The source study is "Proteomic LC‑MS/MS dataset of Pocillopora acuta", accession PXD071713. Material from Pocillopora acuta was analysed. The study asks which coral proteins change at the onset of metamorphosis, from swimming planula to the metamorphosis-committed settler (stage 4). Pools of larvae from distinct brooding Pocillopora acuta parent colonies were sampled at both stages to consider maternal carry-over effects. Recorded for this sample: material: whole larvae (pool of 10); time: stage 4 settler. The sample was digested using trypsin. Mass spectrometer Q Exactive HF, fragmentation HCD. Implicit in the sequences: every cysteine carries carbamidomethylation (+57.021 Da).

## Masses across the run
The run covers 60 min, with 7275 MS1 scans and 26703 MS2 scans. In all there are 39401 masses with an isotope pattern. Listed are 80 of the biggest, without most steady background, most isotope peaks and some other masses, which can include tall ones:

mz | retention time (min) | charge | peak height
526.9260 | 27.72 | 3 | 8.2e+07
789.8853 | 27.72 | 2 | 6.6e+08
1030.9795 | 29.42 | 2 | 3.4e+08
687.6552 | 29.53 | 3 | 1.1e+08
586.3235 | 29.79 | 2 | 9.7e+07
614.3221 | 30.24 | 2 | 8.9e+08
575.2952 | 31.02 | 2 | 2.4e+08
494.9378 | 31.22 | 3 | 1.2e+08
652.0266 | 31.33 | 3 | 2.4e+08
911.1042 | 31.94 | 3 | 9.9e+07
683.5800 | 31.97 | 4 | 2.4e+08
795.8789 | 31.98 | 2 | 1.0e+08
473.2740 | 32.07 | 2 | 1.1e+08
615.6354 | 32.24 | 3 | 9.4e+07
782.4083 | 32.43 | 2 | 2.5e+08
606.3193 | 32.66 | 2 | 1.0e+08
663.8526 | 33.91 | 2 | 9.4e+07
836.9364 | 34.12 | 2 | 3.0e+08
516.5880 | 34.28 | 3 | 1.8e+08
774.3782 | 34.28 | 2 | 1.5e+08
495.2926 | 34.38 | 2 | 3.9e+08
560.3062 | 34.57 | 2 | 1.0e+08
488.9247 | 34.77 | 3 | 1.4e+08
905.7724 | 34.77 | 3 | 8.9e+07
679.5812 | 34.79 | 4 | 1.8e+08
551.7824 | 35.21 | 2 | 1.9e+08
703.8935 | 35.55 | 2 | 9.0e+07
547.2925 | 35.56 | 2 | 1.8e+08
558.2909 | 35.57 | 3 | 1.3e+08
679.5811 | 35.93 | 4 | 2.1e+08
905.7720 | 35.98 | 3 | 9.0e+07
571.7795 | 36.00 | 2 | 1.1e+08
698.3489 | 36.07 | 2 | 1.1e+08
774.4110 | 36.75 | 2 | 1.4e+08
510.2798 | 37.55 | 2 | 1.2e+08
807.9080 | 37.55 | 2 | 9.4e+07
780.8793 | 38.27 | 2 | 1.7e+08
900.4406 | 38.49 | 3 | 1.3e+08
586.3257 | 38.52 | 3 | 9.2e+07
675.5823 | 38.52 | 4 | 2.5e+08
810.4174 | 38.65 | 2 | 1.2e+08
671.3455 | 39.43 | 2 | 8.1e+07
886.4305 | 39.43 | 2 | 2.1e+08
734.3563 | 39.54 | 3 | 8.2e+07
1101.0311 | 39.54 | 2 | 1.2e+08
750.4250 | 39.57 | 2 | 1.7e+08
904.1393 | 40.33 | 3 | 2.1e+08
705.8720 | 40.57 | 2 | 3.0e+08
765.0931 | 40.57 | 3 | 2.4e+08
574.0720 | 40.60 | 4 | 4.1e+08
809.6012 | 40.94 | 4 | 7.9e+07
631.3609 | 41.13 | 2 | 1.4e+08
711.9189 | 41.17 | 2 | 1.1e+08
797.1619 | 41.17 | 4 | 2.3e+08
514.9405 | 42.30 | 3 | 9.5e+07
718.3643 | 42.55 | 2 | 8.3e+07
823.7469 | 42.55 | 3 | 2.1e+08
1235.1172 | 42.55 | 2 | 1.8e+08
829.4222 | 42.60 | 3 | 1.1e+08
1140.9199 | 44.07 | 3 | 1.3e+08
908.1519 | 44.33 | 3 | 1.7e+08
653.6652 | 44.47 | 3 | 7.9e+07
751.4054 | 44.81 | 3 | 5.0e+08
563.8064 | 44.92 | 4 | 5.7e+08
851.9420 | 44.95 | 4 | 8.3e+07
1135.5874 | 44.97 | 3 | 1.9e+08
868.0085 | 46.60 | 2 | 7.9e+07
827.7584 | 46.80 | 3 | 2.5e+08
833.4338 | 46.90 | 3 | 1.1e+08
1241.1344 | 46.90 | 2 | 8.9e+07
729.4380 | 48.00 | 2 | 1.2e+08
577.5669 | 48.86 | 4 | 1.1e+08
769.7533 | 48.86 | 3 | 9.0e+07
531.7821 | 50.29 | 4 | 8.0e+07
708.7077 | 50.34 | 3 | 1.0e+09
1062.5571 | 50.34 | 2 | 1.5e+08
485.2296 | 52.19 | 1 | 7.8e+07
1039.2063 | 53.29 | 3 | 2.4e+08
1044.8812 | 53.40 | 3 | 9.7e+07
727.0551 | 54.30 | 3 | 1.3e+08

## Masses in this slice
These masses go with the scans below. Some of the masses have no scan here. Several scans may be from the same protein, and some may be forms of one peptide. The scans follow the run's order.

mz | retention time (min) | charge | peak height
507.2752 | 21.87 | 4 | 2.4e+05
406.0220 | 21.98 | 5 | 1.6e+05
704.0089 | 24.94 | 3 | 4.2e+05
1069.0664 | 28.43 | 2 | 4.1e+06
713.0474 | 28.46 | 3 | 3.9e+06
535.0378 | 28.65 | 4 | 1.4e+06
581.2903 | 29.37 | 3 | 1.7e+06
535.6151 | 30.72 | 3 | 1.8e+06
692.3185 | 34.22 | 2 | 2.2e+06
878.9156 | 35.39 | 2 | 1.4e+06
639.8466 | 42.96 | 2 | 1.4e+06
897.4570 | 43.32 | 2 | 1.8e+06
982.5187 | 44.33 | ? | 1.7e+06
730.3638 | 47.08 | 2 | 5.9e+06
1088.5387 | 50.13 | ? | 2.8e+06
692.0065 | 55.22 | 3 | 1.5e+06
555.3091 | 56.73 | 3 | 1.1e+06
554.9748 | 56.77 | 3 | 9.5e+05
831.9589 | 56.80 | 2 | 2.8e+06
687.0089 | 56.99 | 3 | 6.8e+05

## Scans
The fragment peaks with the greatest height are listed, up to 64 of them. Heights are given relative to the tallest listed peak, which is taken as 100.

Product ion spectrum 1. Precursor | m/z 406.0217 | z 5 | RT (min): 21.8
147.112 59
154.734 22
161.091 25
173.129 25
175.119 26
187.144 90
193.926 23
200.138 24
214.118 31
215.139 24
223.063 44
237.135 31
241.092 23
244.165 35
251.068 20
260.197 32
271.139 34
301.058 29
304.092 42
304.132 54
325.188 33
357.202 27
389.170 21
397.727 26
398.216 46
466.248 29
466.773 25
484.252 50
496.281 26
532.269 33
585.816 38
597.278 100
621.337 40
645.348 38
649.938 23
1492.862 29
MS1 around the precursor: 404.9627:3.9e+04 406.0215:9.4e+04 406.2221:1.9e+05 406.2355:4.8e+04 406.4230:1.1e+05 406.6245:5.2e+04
Top hit: VNGVNISTATHHEAVHVLK
Confidence: secure, 99%
Protein: PDZ domain-containing protein (pdam_00022767, A0A3M6TUB0, Pocillopora damicornis)
Fragment assignments:
147.112 y1
484.252 b5
621.337 y11++
585.816 y10++
271.139 b3
260.197 y2
214.118 b2
466.248 b5-H2O
357.202 y9+++
466.773 y8++

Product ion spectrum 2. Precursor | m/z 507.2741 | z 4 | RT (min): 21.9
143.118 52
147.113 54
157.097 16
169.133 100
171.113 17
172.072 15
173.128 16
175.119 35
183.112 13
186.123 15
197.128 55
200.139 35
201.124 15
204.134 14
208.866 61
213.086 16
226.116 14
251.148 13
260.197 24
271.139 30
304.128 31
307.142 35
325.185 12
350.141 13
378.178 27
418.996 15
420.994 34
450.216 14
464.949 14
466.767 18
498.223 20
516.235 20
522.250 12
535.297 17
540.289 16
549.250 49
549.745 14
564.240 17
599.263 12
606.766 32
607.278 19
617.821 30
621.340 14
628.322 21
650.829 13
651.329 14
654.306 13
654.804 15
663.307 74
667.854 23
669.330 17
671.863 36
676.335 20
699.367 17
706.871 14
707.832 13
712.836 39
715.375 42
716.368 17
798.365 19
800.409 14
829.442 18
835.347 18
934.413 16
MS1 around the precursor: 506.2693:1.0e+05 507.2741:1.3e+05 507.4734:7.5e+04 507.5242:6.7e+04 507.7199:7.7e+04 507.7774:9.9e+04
The same neutral mass as scan 1, in a different charge state and at about the same time. Shared peaks include scan 1's b3, y1, y2, y8++ and y11++.
Top hit: VNGVNISTATHHEAVHVLK
Confidence: probable, 90%
Protein: PDZ domain-containing protein (pdam_00022767, A0A3M6TUB0, Pocillopora damicornis)
Fragment assignments:
147.113 y1
715.375 y13++
671.863 y12++
271.139 b3
260.197 y2
466.767 y8++
535.297 y9++
186.123 a2
706.871 y13-NH3++
621.340 y11++
707.832 b14-NH3++

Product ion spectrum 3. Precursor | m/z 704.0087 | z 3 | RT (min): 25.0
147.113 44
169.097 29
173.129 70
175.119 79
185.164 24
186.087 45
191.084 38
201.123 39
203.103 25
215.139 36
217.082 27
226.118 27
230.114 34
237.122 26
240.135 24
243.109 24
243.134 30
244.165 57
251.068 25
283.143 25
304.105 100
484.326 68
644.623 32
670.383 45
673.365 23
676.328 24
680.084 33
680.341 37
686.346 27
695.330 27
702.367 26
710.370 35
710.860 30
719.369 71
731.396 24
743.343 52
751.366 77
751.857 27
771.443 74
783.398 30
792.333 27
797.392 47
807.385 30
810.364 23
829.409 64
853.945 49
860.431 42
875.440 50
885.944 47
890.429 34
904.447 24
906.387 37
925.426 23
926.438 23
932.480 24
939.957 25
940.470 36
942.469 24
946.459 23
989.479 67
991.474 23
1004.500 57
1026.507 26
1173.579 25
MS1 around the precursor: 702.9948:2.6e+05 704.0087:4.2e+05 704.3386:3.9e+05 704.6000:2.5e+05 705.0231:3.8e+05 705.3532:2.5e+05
Top hit: no peptide assigned

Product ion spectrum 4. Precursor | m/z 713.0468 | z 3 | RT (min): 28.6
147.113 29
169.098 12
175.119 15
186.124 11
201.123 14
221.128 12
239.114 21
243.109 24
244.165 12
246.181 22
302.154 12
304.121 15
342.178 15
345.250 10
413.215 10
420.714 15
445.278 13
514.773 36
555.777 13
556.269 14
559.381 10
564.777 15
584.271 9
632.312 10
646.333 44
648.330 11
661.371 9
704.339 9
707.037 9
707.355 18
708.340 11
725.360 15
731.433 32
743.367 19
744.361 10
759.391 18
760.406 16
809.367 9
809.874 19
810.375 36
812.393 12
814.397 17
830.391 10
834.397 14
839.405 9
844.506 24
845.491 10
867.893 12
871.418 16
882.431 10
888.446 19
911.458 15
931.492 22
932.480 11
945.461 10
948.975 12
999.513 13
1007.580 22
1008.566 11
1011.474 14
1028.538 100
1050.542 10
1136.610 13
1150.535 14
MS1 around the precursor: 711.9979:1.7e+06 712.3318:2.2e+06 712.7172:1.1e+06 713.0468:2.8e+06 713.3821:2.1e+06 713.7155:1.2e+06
Top hit: KGQLEEEGKEYLGDTLVVK selected as M+2
Confidence: secure, 99%
Protein: Uncharacterized protein (PMEA_00006604, A0AAU9WK92, Pocillopora meandrina)
Fragment assignments:
731.433 y7
147.113 y1
844.506 y8
1007.580 y9
246.181 y2
814.397 b7
871.418 b8
564.777 b10++
556.269 b10-NH3++
1136.610 y10
999.513 b9
555.777 b10-H2O++
169.098 b2-NH3
186.124 b2
830.391 b15-H2O++
559.381 y5
345.250 y3
661.371 y12++
839.405 b15++

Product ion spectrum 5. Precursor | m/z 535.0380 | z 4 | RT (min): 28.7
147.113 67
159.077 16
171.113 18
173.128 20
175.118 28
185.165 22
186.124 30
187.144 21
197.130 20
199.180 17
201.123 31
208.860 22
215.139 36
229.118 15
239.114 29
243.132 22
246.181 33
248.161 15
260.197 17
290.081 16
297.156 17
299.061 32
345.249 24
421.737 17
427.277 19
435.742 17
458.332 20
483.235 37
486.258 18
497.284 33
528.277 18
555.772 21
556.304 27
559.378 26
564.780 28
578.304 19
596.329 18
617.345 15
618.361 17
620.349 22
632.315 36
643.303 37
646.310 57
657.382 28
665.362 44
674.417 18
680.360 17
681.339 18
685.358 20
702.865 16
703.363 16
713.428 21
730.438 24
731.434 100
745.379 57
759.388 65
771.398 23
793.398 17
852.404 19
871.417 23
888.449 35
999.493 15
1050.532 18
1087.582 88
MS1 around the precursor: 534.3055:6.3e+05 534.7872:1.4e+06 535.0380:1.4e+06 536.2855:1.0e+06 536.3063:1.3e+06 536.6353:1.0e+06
Top hit: KGQLEEEGKEYLGDTLVVK selected as M+2
Confidence: secure, 99%
Protein: Uncharacterized protein (PMEA_00006604, A0AAU9WK92, Pocillopora meandrina)
Fragment assignments:
731.434 y7
147.113 y1
646.310 b11++
246.181 y2
186.124 b2
564.780 b10++
657.382 y6-NH3
556.304 b5
559.378 y5
345.249 y3
871.417 b8
713.428 y7-H2O
555.772 b10-H2O++
173.128 y3++
458.332 y4
685.358 b6
674.417 y6
297.156 b3-NH3
703.363 b12++ M+1
702.865 b12++
999.493 b9

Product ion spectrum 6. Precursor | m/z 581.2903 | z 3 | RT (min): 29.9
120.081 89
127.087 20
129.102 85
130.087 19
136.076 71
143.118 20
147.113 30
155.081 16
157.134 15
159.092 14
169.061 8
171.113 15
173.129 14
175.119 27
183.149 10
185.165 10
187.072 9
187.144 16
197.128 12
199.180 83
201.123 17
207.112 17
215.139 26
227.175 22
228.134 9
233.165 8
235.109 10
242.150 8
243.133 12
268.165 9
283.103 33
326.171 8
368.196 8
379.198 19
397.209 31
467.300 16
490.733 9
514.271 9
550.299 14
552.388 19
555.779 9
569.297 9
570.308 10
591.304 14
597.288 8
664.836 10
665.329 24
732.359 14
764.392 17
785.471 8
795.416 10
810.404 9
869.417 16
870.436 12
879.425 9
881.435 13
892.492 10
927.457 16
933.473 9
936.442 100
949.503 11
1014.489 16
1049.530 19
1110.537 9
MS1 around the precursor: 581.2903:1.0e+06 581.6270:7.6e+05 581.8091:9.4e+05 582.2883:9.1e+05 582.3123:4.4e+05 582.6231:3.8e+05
Top hit: EGNLFAIQHYGTTYK
Confidence: secure, 99%
Protein: Propionyl-CoA carboxylase alpha chain, mitochondrial (pdam_00014296, A0A3M6V4D5, Pocillopora damicornis)
Fragment assignments:
120.081 imm F
129.102 y1-H2O
136.076 imm Y
283.103 b3-H2O
147.113 y1
130.087 y1-NH3
869.417 y7
732.359 y6
591.304 y10++
664.836 y11++
187.072 b2
569.297 y5
490.733 y8-NH3++
555.779 y9++
169.061 b2-H2O
Probably mixed in: LLGDVDFQGAK (2+), giving b2 227.175, y5 550.299, y6 665.329, y7 764.392, y8 879.425, y9 936.442, y10 1049.530

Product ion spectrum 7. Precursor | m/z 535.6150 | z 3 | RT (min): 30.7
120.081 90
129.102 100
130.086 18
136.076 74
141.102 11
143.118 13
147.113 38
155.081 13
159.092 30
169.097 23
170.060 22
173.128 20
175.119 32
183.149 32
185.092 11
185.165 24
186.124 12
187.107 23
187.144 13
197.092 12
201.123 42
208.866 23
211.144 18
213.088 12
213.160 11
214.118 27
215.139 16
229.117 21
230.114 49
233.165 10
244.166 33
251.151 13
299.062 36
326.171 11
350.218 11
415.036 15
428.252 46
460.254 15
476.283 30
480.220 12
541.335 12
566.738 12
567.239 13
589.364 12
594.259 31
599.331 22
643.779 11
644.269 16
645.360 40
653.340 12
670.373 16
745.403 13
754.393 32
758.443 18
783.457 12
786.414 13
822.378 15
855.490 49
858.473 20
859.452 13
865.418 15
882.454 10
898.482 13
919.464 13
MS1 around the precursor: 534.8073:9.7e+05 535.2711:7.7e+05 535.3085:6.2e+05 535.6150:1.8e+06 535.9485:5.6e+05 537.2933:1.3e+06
Top hit: HADGVNIDIESPIPK
Confidence: probable, 90%
Protein: Di-N-acetylchitobiase (pdam_00004071, A0A3M6UC61, Pocillopora damicornis)
Fragment assignments:
129.102 y1-H2O
147.113 y1
244.166 y2
594.259 b6
130.086 y1-NH3
670.373 y6
822.378 b8
898.482 y8
541.335 y5
783.457 y7
480.220 b5
653.340 y6-NH3

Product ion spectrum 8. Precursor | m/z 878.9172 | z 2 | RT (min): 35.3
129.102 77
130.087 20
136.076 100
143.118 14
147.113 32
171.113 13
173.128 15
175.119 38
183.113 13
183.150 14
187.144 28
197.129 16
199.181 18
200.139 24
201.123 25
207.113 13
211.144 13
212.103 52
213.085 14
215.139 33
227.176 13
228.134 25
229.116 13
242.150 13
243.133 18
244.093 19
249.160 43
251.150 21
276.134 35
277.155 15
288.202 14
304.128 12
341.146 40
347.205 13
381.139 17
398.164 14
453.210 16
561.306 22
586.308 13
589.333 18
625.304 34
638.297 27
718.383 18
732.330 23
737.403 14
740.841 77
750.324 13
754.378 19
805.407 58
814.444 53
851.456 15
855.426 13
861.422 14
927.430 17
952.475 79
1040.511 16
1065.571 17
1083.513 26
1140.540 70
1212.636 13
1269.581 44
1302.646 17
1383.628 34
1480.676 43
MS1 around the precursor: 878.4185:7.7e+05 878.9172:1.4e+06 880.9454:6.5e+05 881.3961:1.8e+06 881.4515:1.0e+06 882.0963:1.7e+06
Top hit: YLPNEGMFSEEITAR
Confidence: secure, 99%
Protein: Uncharacterized protein (PMEA_00006604, A0AAU9WK92, Pocillopora meandrina)
Fragment assignments:
136.076 imm Y
952.475 y8
740.841 y13++
1140.540 y10
805.407 y7
212.103 internal PN
1269.581 y11
249.160 a2
1480.676 y13
341.146 internal PNE
175.119 y1
1383.628 y12
215.139 internal IT
187.144 internal IT-CO
1083.513 y9
732.330 y13-NH3++
244.093 internal NE
243.133 internal EI
589.333 y5
197.129 internal IT-H2O
277.155 b2
183.150 internal LP-CO
211.144 internal LP
347.205 y3

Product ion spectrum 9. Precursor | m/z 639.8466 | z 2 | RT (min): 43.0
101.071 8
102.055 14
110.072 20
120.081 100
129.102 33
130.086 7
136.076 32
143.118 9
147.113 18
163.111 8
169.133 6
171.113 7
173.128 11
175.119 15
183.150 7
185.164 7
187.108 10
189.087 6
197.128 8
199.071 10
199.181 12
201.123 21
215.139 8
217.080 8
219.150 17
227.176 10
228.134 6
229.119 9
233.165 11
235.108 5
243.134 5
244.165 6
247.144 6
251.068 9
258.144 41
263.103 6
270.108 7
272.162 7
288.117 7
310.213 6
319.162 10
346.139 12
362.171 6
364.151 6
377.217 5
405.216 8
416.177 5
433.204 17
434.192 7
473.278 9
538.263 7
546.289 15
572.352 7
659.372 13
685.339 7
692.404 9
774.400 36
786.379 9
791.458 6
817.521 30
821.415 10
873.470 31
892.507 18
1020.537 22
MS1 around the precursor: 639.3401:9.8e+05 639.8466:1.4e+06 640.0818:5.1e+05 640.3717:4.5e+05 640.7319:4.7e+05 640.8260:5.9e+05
Top hit: SGLFVDLLNGDK selected as M+1
Confidence: probable, 90%
Also possible: ESAVTVLFDAVK - outside chance, 5%
Different peptides fit this precursor.
Fragment assignments, assuming the first:
120.081 imm F
258.144 b3
774.400 y7
129.102 y1-H2O
873.470 y8
1020.537 y9
147.113 y1
433.204 y4
546.289 y5
659.372 y6
319.162 y3
405.216 b4
130.086 y1-NH3
362.171 internal FVD
416.177 y4-NH3
377.217 a4

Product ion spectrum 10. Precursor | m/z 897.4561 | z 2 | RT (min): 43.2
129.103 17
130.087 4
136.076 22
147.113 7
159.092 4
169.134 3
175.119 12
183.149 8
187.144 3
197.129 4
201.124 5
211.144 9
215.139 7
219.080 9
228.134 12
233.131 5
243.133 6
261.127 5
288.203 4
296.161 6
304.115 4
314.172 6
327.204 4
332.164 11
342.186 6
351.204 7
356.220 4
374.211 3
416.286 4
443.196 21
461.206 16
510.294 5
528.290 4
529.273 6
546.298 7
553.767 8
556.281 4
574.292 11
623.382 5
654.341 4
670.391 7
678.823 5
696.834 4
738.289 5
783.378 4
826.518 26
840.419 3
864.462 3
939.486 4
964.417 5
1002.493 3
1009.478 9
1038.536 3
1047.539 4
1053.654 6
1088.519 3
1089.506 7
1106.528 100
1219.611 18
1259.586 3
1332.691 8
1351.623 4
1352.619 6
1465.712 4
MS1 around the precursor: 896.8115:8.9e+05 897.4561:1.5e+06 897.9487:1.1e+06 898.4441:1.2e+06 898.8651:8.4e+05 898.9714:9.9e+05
Top hit: ELAM(ox)ILPPEENFFAR selected as M+1
Confidence: secure, 99%
Protein: EF-hand domain-containing protein (PMEA_00029215, A0AAU9W284, Pocillopora meandrina)
Fragment assignments:
1106.528 y9
443.196 b4-H2O
1219.611 y10
461.206 b4
175.119 y1
332.164 internal LAM(ox)
574.292 b5
219.080 internal AM(ox)
1009.478 y8
211.144 internal LP
553.767 y9++
183.149 internal LP-CO
1332.691 y11
215.139 a2
1089.506 y9-NH3
546.298 a5
243.133 b2
314.172 b3
296.161 b3-H2O
233.131 internal M(ox)I-CO
510.294 b5-CH4SO
261.127 internal M(ox)I
654.341 y5
783.378 y6
556.281 b5-H2O
1088.519 y9-H2O
374.211 internal M(ox)IL

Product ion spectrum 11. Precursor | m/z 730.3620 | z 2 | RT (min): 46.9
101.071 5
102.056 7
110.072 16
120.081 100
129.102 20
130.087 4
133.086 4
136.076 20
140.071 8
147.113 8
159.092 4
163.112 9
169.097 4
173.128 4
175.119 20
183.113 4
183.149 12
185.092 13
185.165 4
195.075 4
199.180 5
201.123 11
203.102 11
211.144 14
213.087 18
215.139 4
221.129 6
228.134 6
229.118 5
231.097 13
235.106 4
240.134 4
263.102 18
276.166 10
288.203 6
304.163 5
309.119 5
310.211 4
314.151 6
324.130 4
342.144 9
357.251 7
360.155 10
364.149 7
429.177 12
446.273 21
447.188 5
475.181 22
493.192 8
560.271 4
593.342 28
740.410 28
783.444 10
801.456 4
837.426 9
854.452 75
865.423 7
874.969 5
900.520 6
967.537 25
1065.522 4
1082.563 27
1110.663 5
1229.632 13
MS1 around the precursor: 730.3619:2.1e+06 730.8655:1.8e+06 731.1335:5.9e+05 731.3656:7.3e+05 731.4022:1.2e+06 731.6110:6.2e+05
Top hit: ETFDINFFGTLR
Confidence: secure, 99%
Protein: Uncharacterized protein (PMEA_00006604, A0AAU9WK92, Pocillopora meandrina)
Fragment assignments:
120.081 imm F
854.452 y7
593.342 y5
740.410 y6
1082.563 y9
967.537 y8
475.181 b4-H2O
446.273 y4
175.119 y1
263.102 internal FD
213.087 b2-H2O
1229.632 y10
231.097 b2
201.123 internal DI-CO
203.102 a2
360.155 b3-H2O
837.426 y7-NH3
493.192 b4
102.056 a1
364.149 internal TFD
228.134 internal IN
288.203 y2
229.118 internal DI
215.139 internal TL
235.106 internal FD-CO

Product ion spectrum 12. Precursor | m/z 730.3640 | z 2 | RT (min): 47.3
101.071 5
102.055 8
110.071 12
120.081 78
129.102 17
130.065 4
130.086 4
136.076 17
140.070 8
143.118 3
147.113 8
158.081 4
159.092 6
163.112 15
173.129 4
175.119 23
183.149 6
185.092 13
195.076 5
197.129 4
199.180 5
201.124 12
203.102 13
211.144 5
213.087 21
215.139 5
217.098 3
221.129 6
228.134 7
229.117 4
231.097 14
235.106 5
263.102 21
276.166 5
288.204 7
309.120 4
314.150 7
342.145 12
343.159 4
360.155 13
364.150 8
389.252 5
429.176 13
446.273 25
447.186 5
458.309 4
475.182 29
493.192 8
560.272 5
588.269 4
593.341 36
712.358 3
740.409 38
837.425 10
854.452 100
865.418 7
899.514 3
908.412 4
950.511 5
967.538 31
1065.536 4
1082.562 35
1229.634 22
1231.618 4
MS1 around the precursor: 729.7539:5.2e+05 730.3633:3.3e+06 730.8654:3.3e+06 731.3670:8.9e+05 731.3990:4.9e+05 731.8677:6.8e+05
The same precursor as scan 11 and at about the same time. Recurring here: scan 11's y2, y4, y5, y6, y7, y8, y9 and y10.
Top hit: ETFDINFFGTLR
Confidence: secure, 99%
Protein: Uncharacterized protein (PMEA_00006604, A0AAU9WK92, Pocillopora meandrina)
Fragment assignments:
854.452 y7
120.081 imm F
740.409 y6
593.341 y5
1082.562 y9
967.538 y8
475.182 b4-H2O
446.273 y4
175.119 y1
1229.634 y10
263.102 internal FD
213.087 b2-H2O
231.097 b2
203.102 a2
360.155 b3-H2O
201.124 internal DI-CO
837.425 y7-NH3
493.192 b4
102.055 a1
364.150 internal TFD
228.134 internal IN
288.204 y2
215.139 internal TL
235.106 internal FD-CO
950.511 y8-NH3
389.252 y3
197.129 internal TL-H2O
1065.536 y9-NH3
343.159 internal DIN
229.117 internal DI
588.269 b5-H2O

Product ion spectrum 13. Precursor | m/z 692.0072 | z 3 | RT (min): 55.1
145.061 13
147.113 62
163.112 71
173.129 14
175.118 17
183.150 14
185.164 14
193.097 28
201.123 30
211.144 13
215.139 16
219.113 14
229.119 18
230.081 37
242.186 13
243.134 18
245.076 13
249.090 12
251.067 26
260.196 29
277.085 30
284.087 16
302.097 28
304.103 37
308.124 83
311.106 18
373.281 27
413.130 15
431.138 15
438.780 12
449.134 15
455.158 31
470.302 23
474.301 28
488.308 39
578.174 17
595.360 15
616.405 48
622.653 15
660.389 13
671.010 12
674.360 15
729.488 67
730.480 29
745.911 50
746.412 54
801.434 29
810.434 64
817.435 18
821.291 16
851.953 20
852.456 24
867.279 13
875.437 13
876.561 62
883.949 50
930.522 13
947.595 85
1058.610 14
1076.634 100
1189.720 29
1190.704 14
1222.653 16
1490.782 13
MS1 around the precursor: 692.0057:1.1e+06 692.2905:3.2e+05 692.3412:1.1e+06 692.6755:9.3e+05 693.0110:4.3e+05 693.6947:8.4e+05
Top hit: SGYM(ox)EGDEIEAFLKDLLK
Confidence: secure, 99%
Protein: EF-hand domain-containing protein (PMEA_00029215, A0AAU9W284, Pocillopora meandrina)
Fragment assignments:
1076.634 y9
947.595 y8
308.124 b3
729.488 y6
810.434 y14++
147.113 y1
876.561 y7
746.412 y13++ M+1
745.911 y13++
883.949 y15++
616.405 y5
488.308 y4
455.158 b4
201.123 internal DL-CO
277.085 internal M(ox)E
260.196 y2
801.434 y14-H2O++
1189.720 y10
474.301 y8++
302.097 internal EGD
373.281 y3
852.456 y15-CH4SO++ M+1
470.302 y4-H2O
851.953 y15-CH4SO++
311.106 internal YM(ox)
229.119 internal DL
243.134 internal EI
215.139 internal EI-CO
821.291 b8-CH4SO
284.087 internal EGD-H2O
595.360 y10++
431.138 internal EGDE
449.134 internal M(ox)EGD
219.113 internal AF
1058.610 y9-H2O
875.437 y15-NH3++
245.076 internal DE
867.279 b8-H2O
145.061 b2
242.186 y2-H2O
438.780 y7++
249.090 internal M(ox)E-CO

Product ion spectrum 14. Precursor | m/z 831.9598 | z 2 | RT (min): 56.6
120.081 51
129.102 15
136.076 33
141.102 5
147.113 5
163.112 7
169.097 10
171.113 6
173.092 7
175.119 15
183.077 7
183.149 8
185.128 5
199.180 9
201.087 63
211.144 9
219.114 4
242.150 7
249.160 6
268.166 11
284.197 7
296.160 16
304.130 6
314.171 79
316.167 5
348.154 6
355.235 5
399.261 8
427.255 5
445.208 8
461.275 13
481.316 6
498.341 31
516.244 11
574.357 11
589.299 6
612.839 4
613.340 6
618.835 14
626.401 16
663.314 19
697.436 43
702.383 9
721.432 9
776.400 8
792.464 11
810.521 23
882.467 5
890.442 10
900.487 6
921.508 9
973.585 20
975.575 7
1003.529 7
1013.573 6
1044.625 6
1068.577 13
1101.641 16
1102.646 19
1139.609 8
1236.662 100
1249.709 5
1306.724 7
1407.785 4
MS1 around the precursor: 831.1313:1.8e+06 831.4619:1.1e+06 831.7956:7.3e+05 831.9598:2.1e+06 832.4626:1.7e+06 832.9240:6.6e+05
Top hit: EALIPAFEAFIGGISK
Confidence: secure, 99%
Protein: Uncharacterized protein (PMEA_00005151, A0AAU9WCL3, Pocillopora meandrina)
Fragment assignments:
1236.662 y12
314.171 b3
201.087 b2
120.081 imm F
663.314 internal PAFEAF
296.160 b3-H2O
129.102 y1-H2O
618.835 y12++
1068.577 y10
461.275 y5
516.244 internal PAFEA
792.464 y8
574.357 y6
169.097 internal PA
721.432 y7
921.508 y9
211.144 internal IP
183.149 internal IP-CO
1139.609 y11
445.208 internal PAFE
399.261 a4
183.077 b2-H2O
173.092 a2
348.154 internal AFE
171.113 internal IG
147.113 y1
316.167 internal PAF
427.255 b4
141.102 internal PA-CO
185.128 internal AL
219.114 internal AF

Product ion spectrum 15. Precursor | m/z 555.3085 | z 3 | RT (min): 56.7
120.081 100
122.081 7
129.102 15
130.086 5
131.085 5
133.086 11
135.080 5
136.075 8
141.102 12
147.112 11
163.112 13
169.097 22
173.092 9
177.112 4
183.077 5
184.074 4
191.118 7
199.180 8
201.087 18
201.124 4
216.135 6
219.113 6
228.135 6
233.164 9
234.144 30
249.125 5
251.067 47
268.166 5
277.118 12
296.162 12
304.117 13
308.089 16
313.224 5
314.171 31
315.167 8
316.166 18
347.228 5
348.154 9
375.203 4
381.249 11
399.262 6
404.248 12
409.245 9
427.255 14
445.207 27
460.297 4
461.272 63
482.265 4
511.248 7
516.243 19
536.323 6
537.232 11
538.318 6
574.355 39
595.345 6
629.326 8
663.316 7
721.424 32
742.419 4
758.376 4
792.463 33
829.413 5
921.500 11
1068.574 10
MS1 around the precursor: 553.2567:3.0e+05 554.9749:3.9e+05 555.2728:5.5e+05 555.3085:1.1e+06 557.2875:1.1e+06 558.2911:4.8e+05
Top hit: EALIPAFEAFIGGISK selected as M+1
Confidence: secure, 99%
Protein: Uncharacterized protein (PMEA_00005151, A0AAU9WCL3, Pocillopora meandrina)
Fragment assignments:
120.081 imm F
461.272 y5
574.355 y6
792.463 y8
721.424 y7
314.171 b3
234.144 y2
445.207 internal PAFE
169.097 internal PA
516.243 internal PAFEA
201.087 b2
316.166 internal PAF
129.102 y1-H2O
427.255 b4
141.102 internal PA-CO
277.118 internal FE
404.248 y4
296.162 b3-H2O
921.500 y9
147.112 y1
1068.574 y10
348.154 internal AFE
409.245 b4-H2O
173.092 a2
315.167 internal GGIS
191.118 internal AF-CO
663.316 internal PAFEAF
228.135 internal IGG
595.345 b6
219.113 internal AF
216.135 y2-H2O
399.262 a4
249.125 internal FE-CO
183.077 b2-H2O
130.086 y1-NH3
347.228 y3
201.124 internal IS
742.419 b7
375.203 internal FIGG

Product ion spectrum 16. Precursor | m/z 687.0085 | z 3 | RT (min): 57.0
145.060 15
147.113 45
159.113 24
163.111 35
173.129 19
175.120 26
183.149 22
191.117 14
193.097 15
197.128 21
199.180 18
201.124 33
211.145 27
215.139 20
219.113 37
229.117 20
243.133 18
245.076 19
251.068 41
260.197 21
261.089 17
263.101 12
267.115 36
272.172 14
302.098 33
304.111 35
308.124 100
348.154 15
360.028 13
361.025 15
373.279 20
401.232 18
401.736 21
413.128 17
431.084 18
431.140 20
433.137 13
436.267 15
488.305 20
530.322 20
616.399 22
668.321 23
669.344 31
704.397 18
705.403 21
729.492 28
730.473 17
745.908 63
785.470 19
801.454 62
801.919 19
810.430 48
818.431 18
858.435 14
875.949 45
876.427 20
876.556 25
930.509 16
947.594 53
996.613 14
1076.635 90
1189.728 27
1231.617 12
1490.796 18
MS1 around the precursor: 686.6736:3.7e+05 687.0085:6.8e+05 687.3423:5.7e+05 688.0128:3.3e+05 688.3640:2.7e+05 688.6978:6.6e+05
Top hit: SGYMEGDEIEAFLKDLLK selected as M+1
Confidence: secure, 99%
Protein: EF-hand domain-containing protein (PMEA_00029215, A0AAU9W284, Pocillopora meandrina)
Fragment assignments:
308.124 b3
1076.635 y9
745.908 y13++
947.594 y8
810.430 y14++
875.949 y15++
147.113 y1
302.098 internal EGD
729.492 y6
1189.728 y10
876.556 y7
616.399 y5
260.197 y2
373.279 y3
431.140 internal EGDE
488.305 y4
801.919 y14-NH3++
1490.796 y13
348.154 internal EAF
145.060 b2
433.137 internal MEGD

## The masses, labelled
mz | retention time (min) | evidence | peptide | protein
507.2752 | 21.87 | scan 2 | VNGVNISTATHHEAVHVLK | PDZ domain-containing protein (A0A3M6TUB0)
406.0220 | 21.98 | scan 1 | VNGVNISTATHHEAVHVLK | PDZ domain-containing protein (A0A3M6TUB0)
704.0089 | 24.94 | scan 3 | unassigned | -
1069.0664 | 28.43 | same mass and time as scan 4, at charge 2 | KGQLEEEGKEYLGDTLVVK selected as M+2 | Uncharacterized protein (A0AAU9WK92)
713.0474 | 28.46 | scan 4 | KGQLEEEGKEYLGDTLVVK selected as M+2 | Uncharacterized protein (A0AAU9WK92)
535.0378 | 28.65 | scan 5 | KGQLEEEGKEYLGDTLVVK selected as M+2 | Uncharacterized protein (A0AAU9WK92)
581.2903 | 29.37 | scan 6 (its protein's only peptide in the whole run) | EGNLFAIQHYGTTYK | Propionyl-CoA carboxylase alpha chain, mitochondrial (A0A3M6V4D5) (rests on one peptide)
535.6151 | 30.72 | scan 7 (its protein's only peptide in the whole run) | HADGVNIDIESPIPK | Di-N-acetylchitobiase (A0A3M6UC61) (rests on one peptide)
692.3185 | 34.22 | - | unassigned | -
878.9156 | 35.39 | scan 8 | YLPNEGMFSEEITAR | Uncharacterized protein (A0AAU9WK92)
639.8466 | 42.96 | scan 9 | SGLFVDLLNGDK selected as M+1 | -
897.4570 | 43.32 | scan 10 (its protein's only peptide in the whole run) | ELAM(ox)ILPPEENFFAR selected as M+1 | EF-hand domain-containing protein (A0AAU9W284) (rests on one peptide)
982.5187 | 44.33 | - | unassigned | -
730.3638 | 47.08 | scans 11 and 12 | ETFDINFFGTLR | Uncharacterized protein (A0AAU9WK92)
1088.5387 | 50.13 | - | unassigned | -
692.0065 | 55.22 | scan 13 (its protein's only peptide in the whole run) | SGYM(ox)EGDEIEAFLKDLLK | EF-hand domain-containing protein (A0AAU9W284) (rests on one peptide)
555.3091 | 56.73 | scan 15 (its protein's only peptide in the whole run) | EALIPAFEAFIGGISK selected as M+1 | Uncharacterized protein (A0AAU9WCL3) (rests on one peptide)
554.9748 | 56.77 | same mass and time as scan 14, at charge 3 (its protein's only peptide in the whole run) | EALIPAFEAFIGGISK | Uncharacterized protein (A0AAU9WCL3) (rests on one peptide)
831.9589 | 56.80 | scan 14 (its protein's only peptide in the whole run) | EALIPAFEAFIGGISK | Uncharacterized protein (A0AAU9WCL3) (rests on one peptide)
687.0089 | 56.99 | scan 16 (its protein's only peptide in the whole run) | SGYMEGDEIEAFLKDLLK selected as M+1 | EF-hand domain-containing protein (A0AAU9W284) (rests on one peptide)

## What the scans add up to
- Scans 4, 5, 8, 11 and 12: 3 peptides of Uncharacterized protein (PMEA_00006604, A0AAU9WK92, Pocillopora meandrina). These scans cover residues 338-356, 405-416 and 550-564 of its 881 residues.
- Scans 10, 13 and 16: 2 peptides of EF-hand domain-containing protein (PMEA_00029215, A0AAU9W284, Pocillopora meandrina). These scans cover residues 894-911 and 945-959 of its 1045 residues.